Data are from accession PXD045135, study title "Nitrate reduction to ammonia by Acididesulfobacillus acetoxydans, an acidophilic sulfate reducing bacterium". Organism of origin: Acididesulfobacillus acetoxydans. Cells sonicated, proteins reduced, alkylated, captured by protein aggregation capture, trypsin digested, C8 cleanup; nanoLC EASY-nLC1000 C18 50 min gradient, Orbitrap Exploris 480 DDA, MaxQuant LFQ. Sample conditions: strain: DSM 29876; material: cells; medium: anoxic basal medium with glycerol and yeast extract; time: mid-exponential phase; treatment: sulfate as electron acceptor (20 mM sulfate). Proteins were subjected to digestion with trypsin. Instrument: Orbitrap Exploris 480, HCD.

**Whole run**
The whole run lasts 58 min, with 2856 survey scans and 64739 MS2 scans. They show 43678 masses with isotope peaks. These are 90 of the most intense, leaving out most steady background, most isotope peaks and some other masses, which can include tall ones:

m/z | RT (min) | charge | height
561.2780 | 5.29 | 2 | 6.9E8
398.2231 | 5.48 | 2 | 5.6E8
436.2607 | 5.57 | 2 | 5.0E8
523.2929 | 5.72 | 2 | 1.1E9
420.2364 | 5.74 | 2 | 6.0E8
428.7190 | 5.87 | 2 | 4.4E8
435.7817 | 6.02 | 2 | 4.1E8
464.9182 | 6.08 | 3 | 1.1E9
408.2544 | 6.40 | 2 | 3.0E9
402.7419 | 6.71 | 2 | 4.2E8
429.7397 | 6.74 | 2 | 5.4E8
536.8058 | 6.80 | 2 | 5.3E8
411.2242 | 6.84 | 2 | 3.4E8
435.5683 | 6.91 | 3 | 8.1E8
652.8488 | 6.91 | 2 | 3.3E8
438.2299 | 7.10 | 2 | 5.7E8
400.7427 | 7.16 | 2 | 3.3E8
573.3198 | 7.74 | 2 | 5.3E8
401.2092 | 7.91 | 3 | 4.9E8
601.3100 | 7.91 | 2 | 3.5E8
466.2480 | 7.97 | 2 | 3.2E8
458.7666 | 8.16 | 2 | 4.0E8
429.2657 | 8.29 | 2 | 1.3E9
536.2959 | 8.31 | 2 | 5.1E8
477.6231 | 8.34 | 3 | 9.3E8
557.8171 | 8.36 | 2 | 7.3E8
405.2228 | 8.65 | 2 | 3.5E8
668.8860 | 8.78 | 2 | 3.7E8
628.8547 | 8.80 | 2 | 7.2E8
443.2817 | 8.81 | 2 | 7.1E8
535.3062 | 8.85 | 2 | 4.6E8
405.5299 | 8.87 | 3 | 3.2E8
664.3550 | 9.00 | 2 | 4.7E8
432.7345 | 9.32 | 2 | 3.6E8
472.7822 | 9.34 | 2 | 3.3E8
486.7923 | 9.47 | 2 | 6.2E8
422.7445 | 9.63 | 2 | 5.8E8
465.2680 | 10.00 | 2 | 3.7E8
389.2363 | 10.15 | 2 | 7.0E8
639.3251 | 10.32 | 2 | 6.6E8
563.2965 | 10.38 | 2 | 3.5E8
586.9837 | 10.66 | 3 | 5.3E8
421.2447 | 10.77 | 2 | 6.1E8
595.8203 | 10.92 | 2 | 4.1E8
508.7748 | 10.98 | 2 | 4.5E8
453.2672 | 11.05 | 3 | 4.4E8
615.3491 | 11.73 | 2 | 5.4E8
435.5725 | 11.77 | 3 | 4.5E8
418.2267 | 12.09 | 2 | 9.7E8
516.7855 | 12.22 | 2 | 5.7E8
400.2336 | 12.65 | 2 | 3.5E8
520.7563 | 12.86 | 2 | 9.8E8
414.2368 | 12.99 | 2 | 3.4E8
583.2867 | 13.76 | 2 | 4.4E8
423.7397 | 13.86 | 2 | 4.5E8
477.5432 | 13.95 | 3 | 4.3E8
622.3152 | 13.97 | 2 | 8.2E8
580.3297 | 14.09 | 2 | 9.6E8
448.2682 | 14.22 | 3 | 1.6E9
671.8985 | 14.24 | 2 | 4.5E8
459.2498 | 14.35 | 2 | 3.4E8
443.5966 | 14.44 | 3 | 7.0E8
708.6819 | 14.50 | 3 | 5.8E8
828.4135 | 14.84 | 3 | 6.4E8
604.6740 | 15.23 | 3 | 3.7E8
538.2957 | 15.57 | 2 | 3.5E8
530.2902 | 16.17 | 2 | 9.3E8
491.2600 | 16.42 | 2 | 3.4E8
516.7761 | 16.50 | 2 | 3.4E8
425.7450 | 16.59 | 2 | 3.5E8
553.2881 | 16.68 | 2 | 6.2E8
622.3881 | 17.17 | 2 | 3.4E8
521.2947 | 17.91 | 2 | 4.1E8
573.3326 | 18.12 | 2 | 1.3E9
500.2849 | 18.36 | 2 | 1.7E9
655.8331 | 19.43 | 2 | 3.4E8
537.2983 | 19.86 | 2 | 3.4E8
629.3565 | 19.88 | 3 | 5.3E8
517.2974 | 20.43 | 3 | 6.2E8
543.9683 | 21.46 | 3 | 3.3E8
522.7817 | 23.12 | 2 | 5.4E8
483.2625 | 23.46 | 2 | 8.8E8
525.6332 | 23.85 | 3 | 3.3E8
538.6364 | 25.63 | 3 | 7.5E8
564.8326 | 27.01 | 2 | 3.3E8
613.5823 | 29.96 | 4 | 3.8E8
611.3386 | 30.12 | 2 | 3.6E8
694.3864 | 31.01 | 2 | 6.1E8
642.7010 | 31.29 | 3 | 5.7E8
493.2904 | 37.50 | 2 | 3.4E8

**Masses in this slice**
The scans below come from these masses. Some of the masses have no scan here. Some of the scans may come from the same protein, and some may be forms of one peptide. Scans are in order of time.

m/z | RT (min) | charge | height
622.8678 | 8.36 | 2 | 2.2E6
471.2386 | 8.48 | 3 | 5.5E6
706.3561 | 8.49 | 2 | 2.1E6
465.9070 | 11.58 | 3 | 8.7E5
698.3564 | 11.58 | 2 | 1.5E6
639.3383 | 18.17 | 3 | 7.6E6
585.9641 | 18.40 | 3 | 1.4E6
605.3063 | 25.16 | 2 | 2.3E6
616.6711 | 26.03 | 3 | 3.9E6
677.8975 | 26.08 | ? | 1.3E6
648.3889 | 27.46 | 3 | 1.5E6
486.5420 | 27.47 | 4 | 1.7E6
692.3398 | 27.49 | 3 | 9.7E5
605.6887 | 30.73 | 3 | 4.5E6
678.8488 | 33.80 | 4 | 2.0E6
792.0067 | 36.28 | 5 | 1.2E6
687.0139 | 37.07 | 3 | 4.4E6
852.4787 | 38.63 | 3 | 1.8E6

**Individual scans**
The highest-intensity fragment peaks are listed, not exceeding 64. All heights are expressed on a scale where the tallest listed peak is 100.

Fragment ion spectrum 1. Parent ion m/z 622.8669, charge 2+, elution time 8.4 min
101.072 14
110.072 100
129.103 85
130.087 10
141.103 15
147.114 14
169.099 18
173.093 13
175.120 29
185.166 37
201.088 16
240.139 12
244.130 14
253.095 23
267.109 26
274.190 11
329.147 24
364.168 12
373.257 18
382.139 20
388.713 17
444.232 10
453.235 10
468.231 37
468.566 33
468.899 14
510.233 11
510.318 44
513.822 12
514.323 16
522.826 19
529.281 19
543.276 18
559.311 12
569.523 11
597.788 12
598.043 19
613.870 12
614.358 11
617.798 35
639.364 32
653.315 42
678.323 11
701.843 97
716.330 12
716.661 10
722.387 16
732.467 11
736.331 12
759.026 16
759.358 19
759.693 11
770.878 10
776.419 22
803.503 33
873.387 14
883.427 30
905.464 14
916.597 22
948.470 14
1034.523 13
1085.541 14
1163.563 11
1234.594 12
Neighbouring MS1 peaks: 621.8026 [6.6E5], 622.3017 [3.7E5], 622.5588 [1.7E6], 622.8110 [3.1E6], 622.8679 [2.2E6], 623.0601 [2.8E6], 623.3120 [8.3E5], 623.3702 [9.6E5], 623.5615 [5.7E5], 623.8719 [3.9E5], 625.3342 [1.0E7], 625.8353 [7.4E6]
Rank 1: AEQLAKDLTKK, strong, 90%
From: Bacterial extracellular solute-binding protein (DEACI_0577, A0A8S0XBP5)
Labelled peaks:
101.072 14 immonium Q
110.072 100 ?
129.103 85 y(1)-H2O
130.087 10 y(1)-NH3
141.103 15 ?
147.114 14 y(1)
169.099 18 ?
173.093 13 a(2)
175.120 29 ?
185.166 37 ?
201.088 16 b(2)
240.139 12 ?
244.130 14 ?
253.095 23 ?
267.109 26 ?
274.190 11 ?
329.147 24 b(3)
364.168 12 ?
373.257 18 ?
382.139 20 ?
388.713 17 ?
444.232 10 ?
453.235 10 ?
468.231 37 ?
468.566 33 ?
468.899 14 ?
510.233 11 ?
510.318 44 ?
513.822 12 y(9)-H2O++
514.323 16 ?
522.826 19 y(9)++
529.281 19 ?
543.276 18 ?
559.311 12 ?
569.523 11 ?
597.788 12 ?
598.043 19 ?
613.870 12 parent-H2O++
614.358 11 parent-NH3++
617.798 35 ?
639.364 32 ?
653.315 42 ?
678.323 11 ?
701.843 97 ?
716.330 12 ?
716.661 10 ?
722.387 16 ?
732.467 11 y(6)
736.331 12 ?
759.026 16 ?
759.358 19 ?
759.693 11 ?
770.878 10 ?
776.419 22 ?
803.503 33 y(7)
873.387 14 ?
883.427 30 ?
905.464 14 ?
916.597 22 y(8)
948.470 14 ?
1034.523 13 ?
1085.541 14 ?
1163.563 11 ?
1234.594 12 ?
Likely also present: VLKDHEPEHPAAEEEHEHVVR/4 at m/z 622.56, with 175.12 y(1); 274.19 y(2); 373.26 y(3); 510.32 y(4); 639.36 y(5); 722.39 b(6); 776.42 y(6); 905.46 y(7); 1085.54 b(9); 1234.59 y(10)

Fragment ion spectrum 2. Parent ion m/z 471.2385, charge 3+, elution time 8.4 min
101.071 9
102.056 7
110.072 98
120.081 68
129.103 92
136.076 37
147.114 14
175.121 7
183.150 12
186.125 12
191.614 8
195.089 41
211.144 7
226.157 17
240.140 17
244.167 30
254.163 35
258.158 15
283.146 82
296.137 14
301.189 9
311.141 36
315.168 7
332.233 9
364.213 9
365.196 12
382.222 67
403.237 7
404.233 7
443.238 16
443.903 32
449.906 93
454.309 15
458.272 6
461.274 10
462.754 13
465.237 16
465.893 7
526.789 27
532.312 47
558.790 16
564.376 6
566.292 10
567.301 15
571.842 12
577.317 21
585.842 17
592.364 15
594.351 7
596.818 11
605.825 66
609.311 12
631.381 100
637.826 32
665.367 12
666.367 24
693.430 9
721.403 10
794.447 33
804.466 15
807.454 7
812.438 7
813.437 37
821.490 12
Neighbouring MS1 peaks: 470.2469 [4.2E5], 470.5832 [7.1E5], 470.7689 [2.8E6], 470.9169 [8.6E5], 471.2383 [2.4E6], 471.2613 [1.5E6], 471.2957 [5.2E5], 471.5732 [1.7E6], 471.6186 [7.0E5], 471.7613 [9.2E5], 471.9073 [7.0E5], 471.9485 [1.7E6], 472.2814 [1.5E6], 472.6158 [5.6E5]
Rank 1: HGTPM[Oxidation]PIRAEMR, weak, 45%; else HGTPMPIRAEM[Oxidation]R, weak, 45%
The peaks do not settle the modification site.
From: Bacterial extracellular solute-binding protein (DEACI_0577, A0A8S0XBP5)
Labelled peaks, assuming the first:
101.071 9 ?
102.056 7 immonium E
110.072 98 immonium H
120.081 68 ?
129.103 92 ?
136.076 37 ?
147.114 14 ?
175.121 7 y(1)
183.150 12 ?
186.125 12 ?
191.614 8 ?
195.089 41 b(2)
211.144 7 ?
226.157 17 ?
240.140 17 ?
244.167 30 ?
254.163 35 ?
258.158 15 ?
283.146 82 ?
296.137 14 b(3)
301.189 9 ?
311.141 36 ?
315.168 7 ?
332.233 9 ?
364.213 9 ?
365.196 12 ?
382.222 67 ?
403.237 7 ?
404.233 7 ?
443.238 16 ?
443.903 32 ?
449.906 93 parent-CH4SO+++
454.309 15 ?
458.272 6 ?
461.274 10 ?
462.754 13 ?
465.237 16 parent-H2O+++
465.893 7 ?
526.789 27 y(9)-CH4SO++
532.312 47 ?
558.790 16 y(9)++
564.376 6 ?
566.292 10 ?
567.301 15 ?
571.842 12 ?
577.317 21 y(10)-CH4SO++
585.842 17 ?
592.364 15 ?
594.351 7 ?
596.818 11 ?
605.825 66 y(11)-CH4SO++
609.311 12 y(10)++
631.381 100 ?
637.826 32 y(11)++
665.367 12 ?
666.367 24 ?
693.430 9 ?
721.403 10 ?
794.447 33 ?
804.466 15 ?
807.454 7 ?
812.438 7 ?
813.437 37 ?
821.490 12 ?

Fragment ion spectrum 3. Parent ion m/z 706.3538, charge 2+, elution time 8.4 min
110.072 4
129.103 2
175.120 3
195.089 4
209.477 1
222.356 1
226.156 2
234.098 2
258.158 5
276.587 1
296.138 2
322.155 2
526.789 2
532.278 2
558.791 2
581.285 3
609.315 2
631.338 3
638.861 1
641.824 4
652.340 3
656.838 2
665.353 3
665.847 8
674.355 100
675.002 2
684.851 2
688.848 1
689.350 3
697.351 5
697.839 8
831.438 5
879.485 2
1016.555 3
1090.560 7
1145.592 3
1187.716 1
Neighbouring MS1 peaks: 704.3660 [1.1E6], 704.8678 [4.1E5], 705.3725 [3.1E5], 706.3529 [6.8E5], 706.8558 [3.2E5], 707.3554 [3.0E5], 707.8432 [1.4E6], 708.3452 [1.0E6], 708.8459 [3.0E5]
Rank 1: HGTPMPIRAEM[Oxidation]R, strong, 85%
From: Bacterial extracellular solute-binding protein (DEACI_0577, A0A8S0XBP5)
Labelled peaks:
110.072 4 immonium H
129.103 2 ?
175.120 3 y(1)
195.089 4 b(2)
209.477 1 ?
222.356 1 ?
226.156 2 ?
234.098 2 ?
258.158 5 y(2)-CH4SO
276.587 1 ?
296.138 2 b(3)
322.155 2 y(2)
526.789 2 y(9)-CH4SO++
532.278 2 ?
558.791 2 y(9)++
581.285 3 ?
609.315 2 y(10)++
631.338 3 ?
638.861 1 ?
641.824 4 ?
652.340 3 ?
656.838 2 ?
665.353 3 ?
665.847 8 ?
674.355 100 parent-CH4SO++
675.002 2 ?
684.851 2 ?
688.848 1 ?
689.350 3 ?
697.351 5 parent-H2O++
697.839 8 parent-NH3++
831.438 5 ?
879.485 2 ?
1016.555 3 ?
1090.560 7 b(10)
1145.592 3 ?
1187.716 1 ?

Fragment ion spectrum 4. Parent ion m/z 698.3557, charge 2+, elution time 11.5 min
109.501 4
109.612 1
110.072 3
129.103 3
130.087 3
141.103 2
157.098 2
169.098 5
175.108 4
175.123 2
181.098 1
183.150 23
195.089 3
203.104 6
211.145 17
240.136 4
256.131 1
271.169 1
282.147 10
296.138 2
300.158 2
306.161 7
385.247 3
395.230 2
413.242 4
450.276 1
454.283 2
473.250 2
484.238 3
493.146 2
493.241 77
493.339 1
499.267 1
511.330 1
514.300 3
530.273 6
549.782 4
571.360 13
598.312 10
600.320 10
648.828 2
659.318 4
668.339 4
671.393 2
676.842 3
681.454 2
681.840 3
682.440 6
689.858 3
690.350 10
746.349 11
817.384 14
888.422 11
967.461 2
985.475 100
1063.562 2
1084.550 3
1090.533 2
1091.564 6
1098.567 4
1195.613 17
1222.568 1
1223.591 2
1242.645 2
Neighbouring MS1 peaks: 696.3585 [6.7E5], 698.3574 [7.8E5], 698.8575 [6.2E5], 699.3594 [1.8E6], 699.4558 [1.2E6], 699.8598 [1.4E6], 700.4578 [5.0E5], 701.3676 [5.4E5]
Against scan 3, this peptide measures about 16.00 Da lighter. The peaks in common include that scan's b(2) and b(3). Shifted by that mass: that scan's y(2) to 306.16.
Rank 1: HGTPMPIRAEMR, strong, 90%
From: Bacterial extracellular solute-binding protein (DEACI_0577, A0A8S0XBP5)
Labelled peaks:
109.501 4 ?
109.612 1 ?
110.072 3 immonium H
129.103 3 ?
130.087 3 ?
141.103 2 ?
157.098 2 ?
169.098 5 ?
175.108 4 ?
175.123 2 ?
181.098 1 ?
183.150 23 ?
195.089 3 b(2)
203.104 6 ?
211.145 17 ?
240.136 4 ?
256.131 1 ?
271.169 1 ?
282.147 10 ?
296.138 2 b(3)
300.158 2 ?
306.161 7 y(2)
385.247 3 ?
395.230 2 ?
413.242 4 ?
450.276 1 ?
454.283 2 ?
473.250 2 ?
484.238 3 ?
493.146 2 ?
493.241 77 ?
493.339 1 ?
499.267 1 ?
511.330 1 ?
514.300 3 ?
530.273 6 ?
549.782 4 ?
571.360 13 ?
598.312 10 ?
600.320 10 ?
648.828 2 ?
659.318 4 ?
668.339 4 ?
671.393 2 ?
676.842 3 ?
681.454 2 ?
681.840 3 ?
682.440 6 ?
689.858 3 ?
690.350 10 ?
746.349 11 ?
817.384 14 ?
888.422 11 ?
967.461 2 ?
985.475 100 ?
1063.562 2 ?
1084.550 3 ?
1090.533 2 b(10)
1091.564 6 ?
1098.567 4 ?
1195.613 17 ?
1222.568 1 ?
1223.591 2 ?
1242.645 2 ?

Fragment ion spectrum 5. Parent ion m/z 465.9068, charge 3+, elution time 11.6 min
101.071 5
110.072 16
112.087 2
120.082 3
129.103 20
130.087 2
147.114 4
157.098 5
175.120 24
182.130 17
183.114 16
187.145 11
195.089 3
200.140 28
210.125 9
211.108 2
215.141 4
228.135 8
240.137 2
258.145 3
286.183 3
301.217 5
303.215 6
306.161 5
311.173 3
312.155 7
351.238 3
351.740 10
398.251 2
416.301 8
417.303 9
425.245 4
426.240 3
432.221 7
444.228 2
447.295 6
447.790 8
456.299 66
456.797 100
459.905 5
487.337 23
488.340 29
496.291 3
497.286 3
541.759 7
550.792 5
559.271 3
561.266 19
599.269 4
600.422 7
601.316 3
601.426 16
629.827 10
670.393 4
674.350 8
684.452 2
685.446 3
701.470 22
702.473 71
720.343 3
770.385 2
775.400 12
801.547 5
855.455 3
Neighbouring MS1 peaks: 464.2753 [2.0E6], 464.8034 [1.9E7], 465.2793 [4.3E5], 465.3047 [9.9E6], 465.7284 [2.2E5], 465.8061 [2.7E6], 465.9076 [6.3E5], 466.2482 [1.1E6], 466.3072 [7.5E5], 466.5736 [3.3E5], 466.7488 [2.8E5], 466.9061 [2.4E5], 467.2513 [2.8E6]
Relative to scan 3, this peptide measures about 15.99 Da lighter. The peaks in common include scan 3's b(2) and y(1). Moved by the same mass, divided by the ion's charge: scan 3's y(2) to 306.16, y(9)++ to 550.79, y(10)++ to 601.32.
Rank 1: HGTPMPIRAEMR, strong, 90%
From: Bacterial extracellular solute-binding protein (DEACI_0577, A0A8S0XBP5)
Labelled peaks:
101.071 5 ?
110.072 16 immonium H
112.087 2 immonium R-NH3
120.082 3 ?
129.103 20 ?
130.087 2 ?
147.114 4 ?
157.098 5 ?
175.120 24 y(1)
182.130 17 ?
183.114 16 ?
187.145 11 ?
195.089 3 b(2)
200.140 28 ?
210.125 9 ?
211.108 2 ?
215.141 4 ?
228.135 8 ?
240.137 2 ?
258.145 3 ?
286.183 3 ?
301.217 5 ?
303.215 6 ?
306.161 5 y(2)
311.173 3 ?
312.155 7 ?
351.238 3 ?
351.740 10 ?
398.251 2 ?
416.301 8 ?
417.303 9 ?
425.245 4 ?
426.240 3 ?
432.221 7 ?
444.228 2 ?
447.295 6 ?
447.790 8 ?
456.299 66 ?
456.797 100 ?
459.905 5 parent-H2O+++
487.337 23 ?
488.340 29 ?
496.291 3 ?
497.286 3 ?
541.759 7 ?
550.792 5 y(9)++
559.271 3 ?
561.266 19 ?
599.269 4 ?
600.422 7 ?
601.316 3 y(10)++
601.426 16 ?
629.827 10 y(11)++
670.393 4 ?
674.350 8 ?
684.452 2 ?
685.446 3 ?
701.470 22 ?
702.473 71 ?
720.343 3 ?
770.385 2 ?
775.400 12 ?
801.547 5 ?
855.455 3 y(7)-NH3
Likely also present: QVTLAIKR/2 at m/z 464.80, with 228.14 b(2); 303.22 y(2); 416.30 y(3); 487.34 y(4); 600.42 y(5); 701.47 y(6)

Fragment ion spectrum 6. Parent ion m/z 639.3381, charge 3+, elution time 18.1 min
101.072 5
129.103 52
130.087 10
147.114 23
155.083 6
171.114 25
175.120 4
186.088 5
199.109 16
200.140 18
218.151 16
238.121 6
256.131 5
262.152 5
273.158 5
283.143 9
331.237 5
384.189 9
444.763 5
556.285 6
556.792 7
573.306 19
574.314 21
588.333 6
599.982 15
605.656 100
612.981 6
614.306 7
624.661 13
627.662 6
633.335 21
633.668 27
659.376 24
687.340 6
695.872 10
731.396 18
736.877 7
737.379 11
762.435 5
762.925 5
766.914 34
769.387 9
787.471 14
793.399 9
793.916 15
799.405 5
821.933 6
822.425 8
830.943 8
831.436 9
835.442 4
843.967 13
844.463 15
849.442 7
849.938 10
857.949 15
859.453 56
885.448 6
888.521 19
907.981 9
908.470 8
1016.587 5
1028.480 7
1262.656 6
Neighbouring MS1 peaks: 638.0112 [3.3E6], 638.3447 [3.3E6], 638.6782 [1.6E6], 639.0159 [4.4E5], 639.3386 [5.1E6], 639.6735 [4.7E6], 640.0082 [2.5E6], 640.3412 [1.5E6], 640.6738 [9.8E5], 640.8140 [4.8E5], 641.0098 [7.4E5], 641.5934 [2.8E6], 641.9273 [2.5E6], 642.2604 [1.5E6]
Rank 1: TPGQAAKDMQTKAEQLAK, very strong, 99%
From: Bacterial extracellular solute-binding protein (DEACI_0577, A0A8S0XBP5)
Labelled peaks:
101.072 5 immonium Q
129.103 52 y(1)-H2O
130.087 10 y(1)-NH3
147.114 23 y(1)
155.083 6 internal PG
171.114 25 a(2)
175.120 4 ?
186.088 5 internal GQ
199.109 16 b(2)
200.140 18 y(2)-H2O
218.151 16 y(2)
238.121 6 b(3)-H2O
256.131 5 b(3)
262.152 5 ?
273.158 5 ?
283.143 9 internal PGQ
331.237 5 y(3)
384.189 9 b(4)
444.763 5 y(8)++
556.285 6 ?
556.792 7 ?
573.306 19 y(16)+++
574.314 21 y(10)++
588.333 6 y(5)
599.982 15 ?
605.656 100 y(17)+++
612.981 6 ?
614.306 7 ?
624.661 13 ?
627.662 6 ?
633.335 21 parent-H2O+++
633.668 27 parent-NH3+++
659.376 24 y(6)
687.340 6 ?
695.872 10 y(12)++
731.396 18 y(13)++
736.877 7 ?
737.379 11 ?
762.435 5 ?
762.925 5 ?
766.914 34 y(14)++
769.387 9 b(8)
787.471 14 y(7)
793.399 9 b(15)++
793.916 15 ?
799.405 5 ?
821.933 6 y(15)-H2O++
822.425 8 y(15)-NH3++
830.943 8 y(15)++
831.436 9 ?
835.442 4 ?
843.967 13 ?
844.463 15 ?
849.442 7 ?
849.938 10 b(16)++
857.949 15 ?
859.453 56 y(16)++
885.448 6 b(17)++
888.521 19 y(8)
907.981 9 y(17)++
908.470 8 ?
1016.587 5 y(9)
1028.480 7 b(10)
1262.656 6 y(11)

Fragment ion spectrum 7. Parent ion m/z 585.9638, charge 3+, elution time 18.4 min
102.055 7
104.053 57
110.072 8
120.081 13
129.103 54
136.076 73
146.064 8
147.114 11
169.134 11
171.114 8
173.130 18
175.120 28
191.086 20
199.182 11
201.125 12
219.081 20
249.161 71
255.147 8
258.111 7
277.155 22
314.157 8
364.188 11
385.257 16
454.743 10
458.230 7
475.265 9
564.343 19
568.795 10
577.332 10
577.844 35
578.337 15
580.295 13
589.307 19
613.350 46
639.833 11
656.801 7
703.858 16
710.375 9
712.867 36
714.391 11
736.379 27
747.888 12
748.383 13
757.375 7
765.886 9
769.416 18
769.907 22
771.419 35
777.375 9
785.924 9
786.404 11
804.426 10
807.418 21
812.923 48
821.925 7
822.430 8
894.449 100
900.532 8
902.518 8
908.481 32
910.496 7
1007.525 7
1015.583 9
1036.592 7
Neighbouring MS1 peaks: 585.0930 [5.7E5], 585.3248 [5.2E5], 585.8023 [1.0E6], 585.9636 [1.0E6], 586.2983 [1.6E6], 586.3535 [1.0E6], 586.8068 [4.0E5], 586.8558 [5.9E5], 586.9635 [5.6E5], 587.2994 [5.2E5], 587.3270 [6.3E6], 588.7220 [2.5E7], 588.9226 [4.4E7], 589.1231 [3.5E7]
Rank 1: MSIEQMKHGTPMPIR, very strong, 99%
From: Bacterial extracellular solute-binding protein (DEACI_0577, A0A8S0XBP5)
Labelled peaks:
102.055 7 immonium E
104.053 57 immonium M
110.072 8 immonium H
120.081 13 ?
129.103 54 ?
136.076 73 ?
146.064 8 ?
147.114 11 ?
169.134 11 ?
171.114 8 ?
173.130 18 ?
175.120 28 y(1)
191.086 20 a(2)
199.182 11 ?
201.125 12 ?
219.081 20 b(2)
249.161 71 ?
255.147 8 ?
258.111 7 ?
277.155 22 ?
314.157 8 b(3)-H2O
364.188 11 ?
385.257 16 y(3)
454.743 10 y(8)++
458.230 7 internal SIEQ
475.265 9 ?
564.343 19 ?
568.795 10 ?
577.332 10 ?
577.844 35 ?
578.337 15 ?
580.295 13 parent-NH3+++
589.307 19 ?
613.350 46 y(5)
639.833 11 y(11)-NH3++
656.801 7 ?
703.858 16 y(12)-H2O++
710.375 9 ?
712.867 36 y(12)++
714.391 11 y(6)
736.379 27 ?
747.888 12 ?
748.383 13 ?
757.375 7 ?
765.886 9 ?
769.416 18 y(13)++
769.907 22 ?
771.419 35 y(7)
777.375 9 ?
785.924 9 ?
786.404 11 ?
804.426 10 ?
807.418 21 ?
812.923 48 y(14)++
821.925 7 ?
822.430 8 ?
894.449 100 ?
900.532 8 ?
902.518 8 ?
908.481 32 y(8)
910.496 7 ?
1007.525 7 ?
1015.583 9 ?
1036.592 7 y(9)
Likely also present: YLSAFNAQTR/2 at m/z 585.80, with 277.16 b(2); 364.19 b(3); 475.27 y(4); 589.31 y(5); 736.38 y(6); 807.42 y(7); 894.45 y(8); 1007.53 y(9)

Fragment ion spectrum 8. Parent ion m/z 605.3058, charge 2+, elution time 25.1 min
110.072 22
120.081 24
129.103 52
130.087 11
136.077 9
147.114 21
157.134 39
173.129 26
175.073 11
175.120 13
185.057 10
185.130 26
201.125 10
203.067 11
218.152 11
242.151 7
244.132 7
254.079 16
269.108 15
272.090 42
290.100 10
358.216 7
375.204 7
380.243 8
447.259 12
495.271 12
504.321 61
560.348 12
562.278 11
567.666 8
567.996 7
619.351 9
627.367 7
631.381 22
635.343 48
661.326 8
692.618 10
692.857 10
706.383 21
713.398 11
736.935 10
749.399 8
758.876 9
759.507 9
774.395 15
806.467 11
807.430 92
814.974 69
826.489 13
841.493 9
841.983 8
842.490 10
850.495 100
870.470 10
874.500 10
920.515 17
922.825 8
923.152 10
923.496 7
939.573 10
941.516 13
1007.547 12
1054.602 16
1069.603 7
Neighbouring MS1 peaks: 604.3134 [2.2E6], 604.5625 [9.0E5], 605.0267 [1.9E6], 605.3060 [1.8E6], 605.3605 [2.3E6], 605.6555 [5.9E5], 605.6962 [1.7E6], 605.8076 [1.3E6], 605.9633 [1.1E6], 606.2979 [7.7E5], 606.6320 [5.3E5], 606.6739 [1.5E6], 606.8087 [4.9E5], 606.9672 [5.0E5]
Rank 1: DSSITSDPFIK, very strong, 99%
From: Bacterial extracellular solute-binding protein (DEACI_0577, A0A8S0XBP5)
Labelled peaks:
110.072 22 ?
120.081 24 immonium F
129.103 52 y(1)-H2O
130.087 11 y(1)-NH3
136.077 9 ?
147.114 21 y(1)
157.134 39 ?
173.129 26 ?
175.073 11 a(2)
175.120 13 ?
185.057 10 b(2)-H2O
185.130 26 ?
201.125 10 ?
203.067 11 b(2)
218.152 11 ?
242.151 7 ?
244.132 7 ?
254.079 16 ?
269.108 15 ?
272.090 42 b(3)-H2O
290.100 10 b(3)
358.216 7 internal PFI
375.204 7 ?
380.243 8 ?
447.259 12 ?
495.271 12 y(9)-H2O++
504.321 61 y(4)
560.348 12 ?
562.278 11 ?
567.666 8 ?
567.996 7 ?
619.351 9 y(5)
627.367 7 ?
631.381 22 ?
635.343 48 ?
661.326 8 ?
692.618 10 ?
692.857 10 ?
706.383 21 y(6)
713.398 11 ?
736.935 10 ?
749.399 8 ?
758.876 9 ?
759.507 9 ?
774.395 15 ?
806.467 11 ?
807.430 92 y(7)
814.974 69 ?
826.489 13 ?
841.493 9 ?
841.983 8 ?
842.490 10 ?
850.495 100 ?
870.470 10 ?
874.500 10 ?
920.515 17 y(8)
922.825 8 ?
923.152 10 ?
923.496 7 ?
939.573 10 ?
941.516 13 ?
1007.547 12 y(9)
1054.602 16 ?
1069.603 7 ?
Likely also present: IAGVSREILDKALTQAK/3 at m/z 605.03, with 185.13 b(2); 218.15 y(2); 242.15 b(3); 447.26 y(4); 560.35 y(5); 631.38 y(6); 713.40 b(7); 826.49 b(8); 874.50 y(8); 939.57 b(9); 1054.60 b(10)

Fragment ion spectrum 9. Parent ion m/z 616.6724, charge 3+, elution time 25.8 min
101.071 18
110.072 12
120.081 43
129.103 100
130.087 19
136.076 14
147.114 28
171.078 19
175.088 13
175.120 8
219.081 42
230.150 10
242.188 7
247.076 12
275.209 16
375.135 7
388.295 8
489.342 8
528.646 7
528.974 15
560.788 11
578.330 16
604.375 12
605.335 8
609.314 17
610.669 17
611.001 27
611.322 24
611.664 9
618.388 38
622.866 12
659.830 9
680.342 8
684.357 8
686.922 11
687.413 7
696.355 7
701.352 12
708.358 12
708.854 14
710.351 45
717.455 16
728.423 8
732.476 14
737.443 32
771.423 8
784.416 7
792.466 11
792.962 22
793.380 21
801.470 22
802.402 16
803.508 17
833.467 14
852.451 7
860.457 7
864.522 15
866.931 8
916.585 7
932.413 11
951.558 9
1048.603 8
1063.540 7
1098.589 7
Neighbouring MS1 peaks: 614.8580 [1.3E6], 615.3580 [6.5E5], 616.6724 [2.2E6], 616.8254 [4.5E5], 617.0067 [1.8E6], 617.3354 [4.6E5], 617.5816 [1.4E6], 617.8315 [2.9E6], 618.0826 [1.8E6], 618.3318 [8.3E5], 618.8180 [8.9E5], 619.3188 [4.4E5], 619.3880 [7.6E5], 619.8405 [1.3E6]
Against scan 1, this peptide measures about 603.28 Da heavier. Recurring here: that scan's y(1), y(6), y(7) and y(8). Moved by the same mass: scan 1's b(3) to 932.41 (b(8) here).
Rank 1: DMQTKAEQLAKDLTKK, very strong, 99%
From: Bacterial extracellular solute-binding protein (DEACI_0577, A0A8S0XBP5)
Labelled peaks:
101.071 18 immonium Q
110.072 12 ?
120.081 43 ?
129.103 100 y(1)-H2O
130.087 19 y(1)-NH3
136.076 14 ?
147.114 28 y(1)
171.078 19 ?
175.088 13 ?
175.120 8 ?
219.081 42 a(2)
230.150 10 ?
242.188 7 ?
247.076 12 b(2)
275.209 16 y(2)
375.135 7 b(3)
388.295 8 ?
489.342 8 y(4)
528.646 7 ?
528.974 15 ?
560.788 11 ?
578.330 16 y(15)+++
604.375 12 y(5)
605.335 8 ?
609.314 17 ?
610.669 17 parent-H2O+++
611.001 27 parent-NH3+++
611.322 24 ?
611.664 9 ?
618.388 38 ?
622.866 12 y(11)++
659.830 9 ?
680.342 8 b(12)++
684.357 8 ?
686.922 11 y(12)++
687.413 7 ?
696.355 7 ?
701.352 12 ?
708.358 12 ?
708.854 14 ?
710.351 45 ?
717.455 16 ?
728.423 8 y(13)-H2O++
732.476 14 y(6)
737.443 32 y(13)++
771.423 8 ?
784.416 7 ?
792.466 11 y(14)-H2O++
792.962 22 y(14)-NH3++
793.380 21 ?
801.470 22 y(14)++
802.402 16 ?
803.508 17 y(7)
833.467 14 ?
852.451 7 ?
860.457 7 ?
864.522 15 ?
866.931 8 ?
916.585 7 y(8)
932.413 11 b(8)
951.558 9 ?
1048.603 8 ?
1063.540 7 ?
1098.589 7 ?

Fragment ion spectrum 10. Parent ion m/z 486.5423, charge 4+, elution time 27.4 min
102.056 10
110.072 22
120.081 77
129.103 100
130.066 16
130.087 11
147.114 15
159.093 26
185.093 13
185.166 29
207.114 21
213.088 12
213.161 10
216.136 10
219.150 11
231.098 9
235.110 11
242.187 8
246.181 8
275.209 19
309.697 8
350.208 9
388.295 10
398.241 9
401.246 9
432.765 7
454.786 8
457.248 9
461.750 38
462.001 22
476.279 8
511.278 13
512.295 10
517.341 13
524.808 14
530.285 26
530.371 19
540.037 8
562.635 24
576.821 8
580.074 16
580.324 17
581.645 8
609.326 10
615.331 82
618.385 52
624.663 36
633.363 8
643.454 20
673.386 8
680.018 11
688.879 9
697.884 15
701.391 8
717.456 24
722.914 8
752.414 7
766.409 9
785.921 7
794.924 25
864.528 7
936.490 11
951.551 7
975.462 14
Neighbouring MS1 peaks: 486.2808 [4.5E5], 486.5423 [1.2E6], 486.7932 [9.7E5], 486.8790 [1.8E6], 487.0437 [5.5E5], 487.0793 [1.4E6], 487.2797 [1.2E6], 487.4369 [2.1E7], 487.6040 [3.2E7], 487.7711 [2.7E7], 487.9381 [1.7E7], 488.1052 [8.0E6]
Rank 1: LVSKAPQSFNDIIALAKK, strong, 90%
From: Bacterial extracellular solute-binding protein (DEACI_0577, A0A8S0XBP5)
Labelled peaks:
102.056 10 ?
110.072 22 ?
120.081 77 immonium F
129.103 100 y(1)-H2O
130.066 16 ?
130.087 11 y(1)-NH3
147.114 15 y(1)
159.093 26 ?
185.093 13 ?
185.166 29 a(2)
207.114 21 ?
213.088 12 ?
213.161 10 b(2)
216.136 10 ?
219.150 11 ?
231.098 9 ?
235.110 11 ?
242.187 8 ?
246.181 8 ?
275.209 19 y(2)
309.697 8 ?
350.208 9 ?
388.295 10 ?
398.241 9 ?
401.246 9 ?
432.765 7 ?
454.786 8 ?
457.248 9 ?
461.750 38 ?
462.001 22 ?
476.279 8 ?
511.278 13 ?
512.295 10 ?
517.341 13 ?
524.808 14 ?
530.285 26 ?
530.371 19 y(5)
540.037 8 ?
562.635 24 ?
576.821 8 ?
580.074 16 ?
580.324 17 ?
581.645 8 ?
609.326 10 ?
615.331 82 ?
618.385 52 ?
624.663 36 ?
633.363 8 ?
643.454 20 y(6)
673.386 8 ?
680.018 11 ?
688.879 9 ?
697.884 15 ?
701.391 8 ?
717.456 24 ?
722.914 8 y(13)++
752.414 7 ?
766.409 9 ?
785.921 7 ?
794.924 25 ?
864.528 7 ?
936.490 11 ?
951.551 7 ?
975.462 14 ?

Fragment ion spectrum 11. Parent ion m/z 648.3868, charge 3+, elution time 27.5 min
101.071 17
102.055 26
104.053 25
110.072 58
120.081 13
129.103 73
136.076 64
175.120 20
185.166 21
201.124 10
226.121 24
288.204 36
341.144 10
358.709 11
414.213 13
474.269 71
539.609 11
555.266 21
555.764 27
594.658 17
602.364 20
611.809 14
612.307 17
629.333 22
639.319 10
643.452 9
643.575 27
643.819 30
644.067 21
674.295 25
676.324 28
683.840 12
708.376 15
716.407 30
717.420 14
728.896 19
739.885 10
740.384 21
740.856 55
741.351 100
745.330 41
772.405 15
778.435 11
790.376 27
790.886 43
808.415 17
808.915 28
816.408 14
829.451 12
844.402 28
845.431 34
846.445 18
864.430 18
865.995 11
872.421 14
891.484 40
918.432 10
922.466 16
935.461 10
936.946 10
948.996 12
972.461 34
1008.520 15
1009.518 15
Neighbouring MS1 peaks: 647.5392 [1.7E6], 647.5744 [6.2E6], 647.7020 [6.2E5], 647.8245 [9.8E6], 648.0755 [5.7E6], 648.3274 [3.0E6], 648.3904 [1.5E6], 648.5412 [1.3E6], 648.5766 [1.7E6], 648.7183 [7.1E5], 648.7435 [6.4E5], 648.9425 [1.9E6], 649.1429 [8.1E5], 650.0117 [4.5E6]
Rank 1: LVSKAPQSFNDIIALAKK, weak, 60%
From: Bacterial extracellular solute-binding protein (DEACI_0577, A0A8S0XBP5), if the peptide is right
Labelled peaks:
101.071 17 immonium Q
102.055 26 ?
104.053 25 ?
110.072 58 ?
120.081 13 immonium F
129.103 73 y(1)-H2O
136.076 64 ?
175.120 20 ?
185.166 21 a(2)
201.124 10 ?
226.121 24 ?
288.204 36 ?
341.144 10 ?
358.709 11 ?
414.213 13 ?
474.269 71 ?
539.609 11 ?
555.266 21 ?
555.764 27 ?
594.658 17 ?
602.364 20 ?
611.809 14 ?
612.307 17 ?
629.333 22 ?
639.319 10 ?
643.452 9 y(6)
643.575 27 ?
643.819 30 ?
644.067 21 ?
674.295 25 ?
676.324 28 ?
683.840 12 ?
708.376 15 ?
716.407 30 ?
717.420 14 ?
728.896 19 ?
739.885 10 ?
740.384 21 ?
740.856 55 ?
741.351 100 ?
745.330 41 ?
772.405 15 ?
778.435 11 ?
790.376 27 ?
790.886 43 ?
808.415 17 ?
808.915 28 ?
816.408 14 ?
829.451 12 ?
844.402 28 ?
845.431 34 ?
846.445 18 ?
864.430 18 ?
865.995 11 y(16)++
872.421 14 ?
891.484 40 ?
918.432 10 ?
922.466 16 ?
935.461 10 ?
936.946 10 ?
948.996 12 ?
972.461 34 ?
1008.520 15 ?
1009.518 15 ?
Likely also present: RAGEMEAVQHLEEVYENKGEIR/4 at m/z 647.57, with 175.12 y(1); 288.20 y(2); 474.27 y(4); 602.36 y(5); 674.30 b(6); 716.41 y(6); 745.33 b(7); 844.40 b(8); 972.46 b(9)

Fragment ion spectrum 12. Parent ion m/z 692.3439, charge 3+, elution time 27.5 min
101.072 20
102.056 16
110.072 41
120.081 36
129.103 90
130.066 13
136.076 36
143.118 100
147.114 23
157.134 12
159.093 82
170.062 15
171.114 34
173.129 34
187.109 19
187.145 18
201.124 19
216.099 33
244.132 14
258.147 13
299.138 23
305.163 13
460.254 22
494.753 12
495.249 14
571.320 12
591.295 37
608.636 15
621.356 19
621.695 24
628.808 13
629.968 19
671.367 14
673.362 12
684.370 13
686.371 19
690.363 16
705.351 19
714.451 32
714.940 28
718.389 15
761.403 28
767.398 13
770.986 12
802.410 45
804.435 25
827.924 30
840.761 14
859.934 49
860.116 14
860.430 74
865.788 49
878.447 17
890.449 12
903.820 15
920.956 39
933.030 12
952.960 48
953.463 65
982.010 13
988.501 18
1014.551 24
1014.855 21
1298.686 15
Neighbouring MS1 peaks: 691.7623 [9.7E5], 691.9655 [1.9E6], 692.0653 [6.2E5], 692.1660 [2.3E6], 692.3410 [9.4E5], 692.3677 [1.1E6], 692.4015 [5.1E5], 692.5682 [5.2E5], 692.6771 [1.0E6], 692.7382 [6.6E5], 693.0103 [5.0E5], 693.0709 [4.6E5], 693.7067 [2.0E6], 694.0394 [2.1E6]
Rank 1: AVWDAM[Oxidation]RPELEAVMANQK, strong, 90%
From: Bacterial extracellular solute-binding protein (DEACI_0577, A0A8S0XBP5)
Labelled peaks:
101.072 20 immonium Q
102.056 16 immonium E
110.072 41 ?
120.081 36 ?
129.103 90 y(1)-H2O
130.066 13 ?
136.076 36 ?
143.118 100 a(2)
147.114 23 y(1)
157.134 12 ?
159.093 82 immonium W
170.062 15 ?
171.114 34 b(2)
173.129 34 ?
187.109 19 ?
187.145 18 ?
201.124 19 ?
216.099 33 ?
244.132 14 ?
258.147 13 y(2)-NH3
299.138 23 ?
305.163 13 ?
460.254 22 y(4)
494.753 12 ?
495.249 14 ?
571.320 12 ?
591.295 37 y(5)
608.636 15 ?
621.356 19 ?
621.695 24 ?
628.808 13 ?
629.968 19 ?
671.367 14 ?
673.362 12 ?
684.370 13 y(12)-H2O++
686.371 19 ?
690.363 16 y(6)
705.351 19 ?
714.451 32 ?
714.940 28 ?
718.389 15 ?
761.403 28 y(7)
767.398 13 ?
770.986 12 ?
802.410 45 y(14)++
804.435 25 ?
827.924 30 ?
840.761 14 ?
859.934 49 ?
860.116 14 ?
860.430 74 ?
865.788 49 ?
878.447 17 ?
890.449 12 y(8)
903.820 15 ?
920.956 39 y(16)-CH4SO++
933.030 12 ?
952.960 48 y(16)++
953.463 65 y(16)++ 13C
982.010 13 ?
988.501 18 ?
1014.551 24 ?
1014.855 21 ?
1298.686 15 ?

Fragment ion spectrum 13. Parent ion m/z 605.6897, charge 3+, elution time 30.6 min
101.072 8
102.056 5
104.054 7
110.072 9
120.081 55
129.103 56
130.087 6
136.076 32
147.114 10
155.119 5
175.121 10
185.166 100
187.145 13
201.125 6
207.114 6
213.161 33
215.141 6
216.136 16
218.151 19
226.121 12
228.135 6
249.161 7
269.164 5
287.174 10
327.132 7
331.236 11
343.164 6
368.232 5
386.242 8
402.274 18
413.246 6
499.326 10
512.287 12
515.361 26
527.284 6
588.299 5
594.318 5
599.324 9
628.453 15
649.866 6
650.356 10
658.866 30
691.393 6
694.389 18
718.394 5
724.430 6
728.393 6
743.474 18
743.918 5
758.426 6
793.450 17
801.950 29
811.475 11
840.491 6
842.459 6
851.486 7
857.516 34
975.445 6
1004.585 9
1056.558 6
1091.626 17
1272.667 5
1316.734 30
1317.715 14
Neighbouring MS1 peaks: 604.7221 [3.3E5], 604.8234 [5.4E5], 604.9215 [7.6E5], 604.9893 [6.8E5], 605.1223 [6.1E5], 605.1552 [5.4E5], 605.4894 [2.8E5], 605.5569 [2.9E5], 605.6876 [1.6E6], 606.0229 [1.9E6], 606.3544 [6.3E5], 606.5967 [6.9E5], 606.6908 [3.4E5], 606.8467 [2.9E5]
Compared with scan 10, the neutral mass is about 128.09 Da lighter. Recurring here: that scan's b(2) and y(1). Shifted by that mass, divided by the ion's charge: scan 10's y(5) to 402.27 (y(4) here), y(6) to 515.36 (y(5) here), y(13)++ to 658.87 (y(12)++ here).
Rank 1: LVSKAPQSFNDIIALAK, very strong, 99%
From: Bacterial extracellular solute-binding protein (DEACI_0577, A0A8S0XBP5)
Labelled peaks:
101.072 8 immonium Q
102.056 5 ?
104.054 7 ?
110.072 9 ?
120.081 55 immonium F
129.103 56 y(1)-H2O
130.087 6 y(1)-NH3
136.076 32 ?
147.114 10 y(1)
155.119 5 ?
175.121 10 ?
185.166 100 a(2)
187.145 13 ?
201.125 6 y(2)-NH3
207.114 6 ?
213.161 33 b(2)
215.141 6 ?
216.136 16 internal SK
218.151 19 y(2)
226.121 12 internal PQ
228.135 6 ?
249.161 7 ?
269.164 5 internal SKA-H2O
287.174 10 internal SKA
327.132 7 ?
331.236 11 y(3)
343.164 6 internal NDI
368.232 5 ?
386.242 8 internal VSKA
402.274 18 y(4)
413.246 6 ?
499.326 10 b(5)
512.287 12 ?
515.361 26 y(5)
527.284 6 ?
588.299 5 ?
594.318 5 b(11)++
599.324 9 ?
628.453 15 y(6)
649.866 6 y(12)-H2O++
650.356 10 y(12)-NH3++
658.866 30 y(12)++
691.393 6 ?
694.389 18 y(13)++
718.394 5 ?
724.430 6 b(7)
728.393 6 ?
743.474 18 y(7)
743.918 5 ?
758.426 6 y(14)++
793.450 17 b(8)-H2O
801.950 29 y(15)++
811.475 11 b(8)
840.491 6 y(8)-NH3
842.459 6 ?
851.486 7 y(16)++
857.516 34 y(8)
975.445 6 ?
1004.585 9 y(9)
1056.558 6 ?
1091.626 17 y(10)
1272.667 5 ?
1316.734 30 y(12)
1317.715 14 ?

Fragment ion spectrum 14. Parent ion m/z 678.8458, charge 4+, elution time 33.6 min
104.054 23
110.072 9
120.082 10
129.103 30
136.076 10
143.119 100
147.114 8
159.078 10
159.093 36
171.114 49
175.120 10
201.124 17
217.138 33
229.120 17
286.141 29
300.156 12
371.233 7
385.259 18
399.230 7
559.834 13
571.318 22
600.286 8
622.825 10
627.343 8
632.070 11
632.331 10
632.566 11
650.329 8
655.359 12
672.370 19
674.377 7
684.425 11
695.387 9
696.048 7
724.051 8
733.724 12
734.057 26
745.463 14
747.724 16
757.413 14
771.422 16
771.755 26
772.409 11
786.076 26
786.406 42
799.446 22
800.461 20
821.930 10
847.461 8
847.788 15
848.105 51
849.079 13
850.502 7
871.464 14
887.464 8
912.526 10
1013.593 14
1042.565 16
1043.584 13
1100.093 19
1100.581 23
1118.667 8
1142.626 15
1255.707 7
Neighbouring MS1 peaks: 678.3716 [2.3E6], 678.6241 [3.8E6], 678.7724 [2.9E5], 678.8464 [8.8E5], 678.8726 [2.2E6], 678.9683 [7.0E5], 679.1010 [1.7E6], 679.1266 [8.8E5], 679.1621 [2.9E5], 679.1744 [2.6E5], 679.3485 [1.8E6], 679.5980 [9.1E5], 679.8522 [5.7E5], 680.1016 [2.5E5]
Rank 1: AVWDAMRPELEAVMANQKTPGQAAK, strong, 90%
From: Bacterial extracellular solute-binding protein (DEACI_0577, A0A8S0XBP5)
Labelled peaks:
104.054 23 immonium M
110.072 9 ?
120.082 10 ?
129.103 30 y(1)-H2O
136.076 10 ?
143.119 100 a(2)
147.114 8 y(1)
159.078 10 ?
159.093 36 immonium W
171.114 49 b(2)
175.120 10 ?
201.124 17 y(2)-NH3
217.138 33 ?
229.120 17 y(5)-NH3++
286.141 29 ?
300.156 12 internal EAV
371.233 7 ?
385.259 18 ?
399.230 7 ?
559.834 13 ?
571.318 22 y(6)
600.286 8 ?
622.825 10 y(12)++
627.343 8 ?
632.070 11 ?
632.331 10 ?
632.566 11 ?
650.329 8 ?
655.359 12 ?
672.370 19 y(7)
674.377 7 ?
684.425 11 ?
695.387 9 ?
696.048 7 ?
724.051 8 y(20)+++
733.724 12 ?
734.057 26 ?
745.463 14 ?
747.724 16 y(21)+++
757.413 14 ?
771.422 16 ?
771.755 26 ?
772.409 11 y(15)++
786.076 26 y(22)+++
786.406 42 y(22)+++ 13C
799.446 22 ?
800.461 20 y(8)
821.930 10 ?
847.461 8 ?
847.788 15 ?
848.105 51 y(23)+++
849.079 13 ?
850.502 7 ?
871.464 14 ?
887.464 8 ?
912.526 10 ?
1013.593 14 ?
1042.565 16 y(10)
1043.584 13 ?
1100.093 19 ?
1100.581 23 ?
1118.667 8 ?
1142.626 15 ?
1255.707 7 ?
Likely also present: VADLIDANAEKLAMIETLDNGKPIR/4 at m/z 678.37, with 175.12 y(1); 286.14 b(3); 385.26 y(3); 799.45 y(7); 912.53 y(8); 1142.63 y(10); 1255.71 y(11)

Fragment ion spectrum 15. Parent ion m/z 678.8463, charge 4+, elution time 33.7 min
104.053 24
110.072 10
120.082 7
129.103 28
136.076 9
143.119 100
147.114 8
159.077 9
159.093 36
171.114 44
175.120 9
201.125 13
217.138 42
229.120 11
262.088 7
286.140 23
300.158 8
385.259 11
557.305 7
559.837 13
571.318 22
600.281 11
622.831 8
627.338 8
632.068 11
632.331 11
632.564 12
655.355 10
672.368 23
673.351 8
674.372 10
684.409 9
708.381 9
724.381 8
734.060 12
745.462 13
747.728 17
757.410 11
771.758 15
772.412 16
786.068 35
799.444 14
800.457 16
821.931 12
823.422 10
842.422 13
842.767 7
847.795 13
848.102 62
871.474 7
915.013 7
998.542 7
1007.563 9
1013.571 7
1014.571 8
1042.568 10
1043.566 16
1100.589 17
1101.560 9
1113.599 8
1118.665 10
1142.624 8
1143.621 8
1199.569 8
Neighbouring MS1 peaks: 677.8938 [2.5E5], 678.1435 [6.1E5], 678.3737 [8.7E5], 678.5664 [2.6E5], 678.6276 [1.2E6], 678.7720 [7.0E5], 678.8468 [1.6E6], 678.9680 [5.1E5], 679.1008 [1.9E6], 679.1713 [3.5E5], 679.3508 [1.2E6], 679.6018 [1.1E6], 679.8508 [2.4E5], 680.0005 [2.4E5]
The same precursor as scan 14 and at about the same time. The peaks in common include that scan's y(7), y(8), y(10), y(12)++, y(15)++, y(21)+++, y(22)+++ and y(23)+++.
Rank 1: AVWDAMRPELEAVMANQKTPGQAAK, strong, 90%
From: Bacterial extracellular solute-binding protein (DEACI_0577, A0A8S0XBP5)
Labelled peaks:
104.053 24 immonium M
110.072 10 ?
120.082 7 ?
129.103 28 y(1)-H2O
136.076 9 ?
143.119 100 a(2)
147.114 8 y(1)
159.077 9 ?
159.093 36 immonium W
171.114 44 b(2)
175.120 9 ?
201.125 13 y(2)-NH3
217.138 42 ?
229.120 11 y(5)-NH3++
262.088 7 ?
286.140 23 ?
300.158 8 internal EAV
385.259 11 ?
557.305 7 y(11)++
559.837 13 ?
571.318 22 y(6)
600.281 11 ?
622.831 8 y(12)++
627.338 8 ?
632.068 11 ?
632.331 11 ?
632.564 12 ?
655.355 10 ?
672.368 23 y(7)
673.351 8 ?
674.372 10 ?
684.409 9 ?
708.381 9 ?
724.381 8 ?
734.060 12 ?
745.462 13 ?
747.728 17 y(21)+++
757.410 11 ?
771.758 15 ?
772.412 16 y(15)++
786.068 35 y(22)+++
799.444 14 ?
800.457 16 y(8)
821.931 12 ?
823.422 10 ?
842.422 13 ?
842.767 7 ?
847.795 13 ?
848.102 62 y(23)+++
871.474 7 ?
915.013 7 ?
998.542 7 ?
1007.563 9 ?
1013.571 7 ?
1014.571 8 ?
1042.568 10 y(10)
1043.566 16 ?
1100.589 17 ?
1101.560 9 ?
1113.599 8 y(11)
1118.665 10 ?
1142.624 8 ?
1143.621 8 ?
1199.569 8 ?
Likely also present: VADLIDANAEKLAMIETLDNGKPIR/4 at m/z 678.37, with 175.12 y(1); 286.14 b(3); 385.26 y(3); 627.34 b(6); 799.44 y(7); 1142.62 y(10)

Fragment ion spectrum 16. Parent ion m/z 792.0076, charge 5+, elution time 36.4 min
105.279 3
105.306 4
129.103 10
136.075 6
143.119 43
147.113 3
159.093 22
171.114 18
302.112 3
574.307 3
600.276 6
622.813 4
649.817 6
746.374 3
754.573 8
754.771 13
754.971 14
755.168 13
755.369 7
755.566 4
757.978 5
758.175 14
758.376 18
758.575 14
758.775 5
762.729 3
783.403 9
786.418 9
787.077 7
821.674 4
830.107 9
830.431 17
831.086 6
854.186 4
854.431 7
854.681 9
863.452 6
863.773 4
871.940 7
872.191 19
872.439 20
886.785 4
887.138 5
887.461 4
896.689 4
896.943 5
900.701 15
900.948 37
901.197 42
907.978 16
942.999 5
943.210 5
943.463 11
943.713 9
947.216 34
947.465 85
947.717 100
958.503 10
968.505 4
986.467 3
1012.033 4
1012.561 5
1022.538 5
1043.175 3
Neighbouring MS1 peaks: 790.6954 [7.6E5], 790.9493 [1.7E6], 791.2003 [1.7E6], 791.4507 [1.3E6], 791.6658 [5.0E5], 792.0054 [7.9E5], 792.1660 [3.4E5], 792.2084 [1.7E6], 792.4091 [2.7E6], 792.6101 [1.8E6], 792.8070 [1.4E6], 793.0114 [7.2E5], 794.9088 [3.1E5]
Against scan 6, the neutral mass is about 2040.01 Da heavier. Recurring here: scan 6's y(1), y(10)++ and y(17)++.
Rank 1: AVWDAMRPELEAVMANQKTPGQAAKDMQTKAEQLAK, strong, 90%
From: Bacterial extracellular solute-binding protein (DEACI_0577, A0A8S0XBP5)
Labelled peaks:
105.279 3 ?
105.306 4 ?
129.103 10 y(1)-H2O
136.075 6 ?
143.119 43 a(2)
147.113 3 y(1)
159.093 22 immonium W
171.114 18 b(2)
302.112 3 ?
574.307 3 y(10)++
600.276 6 ?
622.813 4 y(11)-H2O++
649.817 6 b(11)++
746.374 3 ?
754.573 8 ?
754.771 13 ?
754.971 14 ?
755.168 13 ?
755.369 7 ?
755.566 4 ?
757.978 5 y(34)^5
758.175 14 y(34)^5 13C
758.376 18 y(34)^5 13C2
758.575 14 y(34)^5 13C3
758.775 5 ?
762.729 3 y(21)+++
783.403 9 ?
786.418 9 y(22)+++
787.077 7 ?
821.674 4 ?
830.107 9 y(23)+++
830.431 17 ?
831.086 6 ?
854.186 4 ?
854.431 7 ?
854.681 9 ?
863.452 6 ?
863.773 4 ?
871.940 7 ?
872.191 19 ?
872.439 20 ?
886.785 4 y(25)+++
887.138 5 ?
887.461 4 ?
896.689 4 ?
896.943 5 ?
900.701 15 ?
900.948 37 ?
901.197 42 ?
907.978 16 y(17)++
942.999 5 ?
943.210 5 ?
943.463 11 ?
943.713 9 ?
947.216 34 ?
947.465 85 ?
947.717 100 ?
958.503 10 y(18)++
968.505 4 ?
986.467 3 ?
1012.033 4 ?
1012.561 5 ?
1022.538 5 y(19)++
1043.175 3 ?

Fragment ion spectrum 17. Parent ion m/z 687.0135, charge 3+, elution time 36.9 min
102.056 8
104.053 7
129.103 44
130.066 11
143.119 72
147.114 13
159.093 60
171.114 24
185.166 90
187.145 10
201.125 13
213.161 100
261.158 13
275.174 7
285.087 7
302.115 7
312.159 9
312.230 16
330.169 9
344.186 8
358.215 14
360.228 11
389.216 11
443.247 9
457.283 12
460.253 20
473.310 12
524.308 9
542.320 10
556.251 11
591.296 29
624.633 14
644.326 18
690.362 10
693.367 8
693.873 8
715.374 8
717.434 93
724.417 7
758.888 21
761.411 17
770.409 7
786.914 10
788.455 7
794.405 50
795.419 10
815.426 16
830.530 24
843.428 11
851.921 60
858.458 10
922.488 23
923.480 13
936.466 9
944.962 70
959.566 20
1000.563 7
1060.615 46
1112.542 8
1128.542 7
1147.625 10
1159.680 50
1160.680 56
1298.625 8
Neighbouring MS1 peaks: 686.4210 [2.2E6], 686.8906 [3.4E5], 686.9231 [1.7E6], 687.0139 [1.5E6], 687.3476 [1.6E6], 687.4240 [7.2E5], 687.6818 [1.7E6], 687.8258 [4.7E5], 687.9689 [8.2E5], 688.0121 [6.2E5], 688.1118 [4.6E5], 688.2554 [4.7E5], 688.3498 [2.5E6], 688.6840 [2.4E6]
Compared with scan 12, the neutral mass is about 15.99 Da lighter. Shared peaks include scan 12's b(2), y(1), y(4), y(5) and y(6). Shifted by that mass, divided by the ion's charge: scan 12's y(14)++ to 794.41, y(16)++ to 944.96.
Rank 1: AVWDAMRPELEAVMANQK, very strong, 99%
From: Bacterial extracellular solute-binding protein (DEACI_0577, A0A8S0XBP5)
Labelled peaks:
102.056 8 immonium E
104.053 7 immonium M
129.103 44 y(1)-H2O
130.066 11 ?
143.119 72 a(2)
147.114 13 y(1)
159.093 60 immonium W
171.114 24 b(2)
185.166 90 ?
187.145 10 ?
201.125 13 ?
213.161 100 ?
261.158 13 ?
275.174 7 y(2)
285.087 7 ?
302.115 7 ?
312.159 9 ?
312.230 16 ?
330.169 9 ?
344.186 8 ?
358.215 14 ?
360.228 11 ?
389.216 11 y(3)
443.247 9 ?
457.283 12 ?
460.253 20 y(4)
473.310 12 ?
524.308 9 ?
542.320 10 ?
556.251 11 ?
591.296 29 y(5)
624.633 14 ?
644.326 18 ?
690.362 10 y(6)
693.367 8 y(12)++
693.873 8 y(12)++ 13C
715.374 8 ?
717.434 93 ?
724.417 7 ?
758.888 21 y(13)++
761.411 17 ?
770.409 7 ?
786.914 10 ?
788.455 7 ?
794.405 50 y(14)++
795.419 10 ?
815.426 16 ?
830.530 24 ?
843.428 11 ?
851.921 60 y(15)++
858.458 10 ?
922.488 23 ?
923.480 13 ?
936.466 9 ?
944.962 70 y(16)++
959.566 20 ?
1000.563 7 ?
1060.615 46 ?
1112.542 8 ?
1128.542 7 ?
1147.625 10 ?
1159.680 50 ?
1160.680 56 ?
1298.625 8 b(11)
Likely also present: IVVTEIPFLVNK/2 at m/z 686.42, with 213.16 b(2); 261.16 y(2); 312.23 b(3); 360.23 y(3); 473.31 y(4); 542.32 b(5); 717.43 y(6); 959.57 y(8); 1060.62 y(9); 1159.68 y(10)

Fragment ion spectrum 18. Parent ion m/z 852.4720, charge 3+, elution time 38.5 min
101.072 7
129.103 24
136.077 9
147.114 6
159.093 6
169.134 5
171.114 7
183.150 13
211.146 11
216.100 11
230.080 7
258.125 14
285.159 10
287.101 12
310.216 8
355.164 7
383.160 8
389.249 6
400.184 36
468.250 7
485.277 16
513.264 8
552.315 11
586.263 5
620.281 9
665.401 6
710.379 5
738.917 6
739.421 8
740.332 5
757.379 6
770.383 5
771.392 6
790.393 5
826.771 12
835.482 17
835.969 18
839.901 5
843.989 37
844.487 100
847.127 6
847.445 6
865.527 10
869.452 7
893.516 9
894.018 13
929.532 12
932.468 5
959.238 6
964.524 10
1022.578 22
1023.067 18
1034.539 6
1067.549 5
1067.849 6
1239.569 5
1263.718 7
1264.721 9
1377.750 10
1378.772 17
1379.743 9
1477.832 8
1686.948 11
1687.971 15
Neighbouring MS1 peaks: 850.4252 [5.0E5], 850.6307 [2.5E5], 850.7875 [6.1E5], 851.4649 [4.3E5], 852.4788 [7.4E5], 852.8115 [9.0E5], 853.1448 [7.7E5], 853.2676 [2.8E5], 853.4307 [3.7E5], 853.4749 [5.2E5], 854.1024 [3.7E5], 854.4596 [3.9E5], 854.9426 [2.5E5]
Rank 1: IGNDIWAVPIVNGNNLSLLYNKK, very strong, 99%
From: Bacterial extracellular solute-binding protein (DEACI_0577, A0A8S0XBP5)
Labelled peaks:
101.072 7 ?
129.103 24 y(1)-H2O
136.077 9 immonium Y
147.114 6 y(1)
159.093 6 immonium W
169.134 5 ?
171.114 7 b(2)
183.150 13 ?
211.146 11 ?
216.100 11 ?
230.080 7 ?
258.125 14 ?
285.159 10 b(3)
287.101 12 internal GND
310.216 8 internal VPI
355.164 7 ?
383.160 8 b(4)-NH3
389.249 6 y(3)
400.184 36 b(4)
468.250 7 ?
485.277 16 a(5)
513.264 8 b(5)
552.315 11 y(4)
586.263 5 ?
620.281 9 ?
665.401 6 y(5)
710.379 5 ?
738.917 6 y(13)++
739.421 8 y(13)++ 13C
740.332 5 ?
757.379 6 ?
770.383 5 b(7)
771.392 6 ?
790.393 5 ?
826.771 12 ?
835.482 17 y(15)-NH3++
835.969 18 ?
839.901 5 ?
843.989 37 y(15)++
844.487 100 ?
847.127 6 ?
847.445 6 ?
865.527 10 y(7)
869.452 7 b(8)
893.516 9 y(16)++
894.018 13 y(16)++ 13C
929.532 12 ?
932.468 5 ?
959.238 6 ?
964.524 10 ?
1022.578 22 ?
1023.067 18 ?
1034.539 6 ?
1067.549 5 ?
1067.849 6 ?
1239.569 5 ?
1263.718 7 y(11)
1264.721 9 y(11) 13C
1377.750 10 y(12)
1378.772 17 ?
1379.743 9 ?
1477.832 8 ?
1686.948 11 y(15)
1687.971 15 ?

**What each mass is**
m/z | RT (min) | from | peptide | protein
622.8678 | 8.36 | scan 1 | AEQLAKDLTKK | Bacterial extracellular solute-binding protein (A0A8S0XBP5)
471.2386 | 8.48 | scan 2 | HGTPM[Oxidation]PIRAEMR (site uncertain) | Bacterial extracellular solute-binding protein (A0A8S0XBP5)
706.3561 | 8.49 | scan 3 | HGTPMPIRAEM[Oxidation]R | Bacterial extracellular solute-binding protein (A0A8S0XBP5)
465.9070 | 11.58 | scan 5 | HGTPMPIRAEMR | Bacterial extracellular solute-binding protein (A0A8S0XBP5)
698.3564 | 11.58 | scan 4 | HGTPMPIRAEMR | Bacterial extracellular solute-binding protein (A0A8S0XBP5)
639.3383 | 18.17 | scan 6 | TPGQAAKDMQTKAEQLAK | Bacterial extracellular solute-binding protein (A0A8S0XBP5)
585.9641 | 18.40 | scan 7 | MSIEQMKHGTPMPIR | Bacterial extracellular solute-binding protein (A0A8S0XBP5)
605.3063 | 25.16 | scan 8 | DSSITSDPFIK | Bacterial extracellular solute-binding protein (A0A8S0XBP5)
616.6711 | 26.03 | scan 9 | DMQTKAEQLAKDLTKK | Bacterial extracellular solute-binding protein (A0A8S0XBP5)
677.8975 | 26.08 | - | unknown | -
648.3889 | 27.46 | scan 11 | LVSKAPQSFNDIIALAKK (uncertain) | Bacterial extracellular solute-binding protein (A0A8S0XBP5), if the peptide is right
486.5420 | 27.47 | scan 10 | LVSKAPQSFNDIIALAKK | Bacterial extracellular solute-binding protein (A0A8S0XBP5)
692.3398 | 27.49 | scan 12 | AVWDAM[Oxidation]RPELEAVMANQK | Bacterial extracellular solute-binding protein (A0A8S0XBP5)
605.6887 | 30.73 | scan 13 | LVSKAPQSFNDIIALAK | Bacterial extracellular solute-binding protein (A0A8S0XBP5)
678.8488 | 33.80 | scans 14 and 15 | AVWDAMRPELEAVMANQKTPGQAAK | Bacterial extracellular solute-binding protein (A0A8S0XBP5)
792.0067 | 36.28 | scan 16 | AVWDAMRPELEAVMANQKTPGQAAKDMQTKAEQLAK | Bacterial extracellular solute-binding protein (A0A8S0XBP5)
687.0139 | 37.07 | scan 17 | AVWDAMRPELEAVMANQK | Bacterial extracellular solute-binding protein (A0A8S0XBP5)
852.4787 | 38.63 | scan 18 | IGNDIWAVPIVNGNNLSLLYNKK | Bacterial extracellular solute-binding protein (A0A8S0XBP5)

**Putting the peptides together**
- Scans 1, 2, 3, 4, 5, 6, 7, 8, 9, 10, 12, 13, 14, 15, 16, 17 and 18: 12 peptides of Bacterial extracellular solute-binding protein (DEACI_0577, A0A8S0XBP5). These scans cover residues 143-183 and 354-424 of its 424 residues. Scan 11 may belong here too.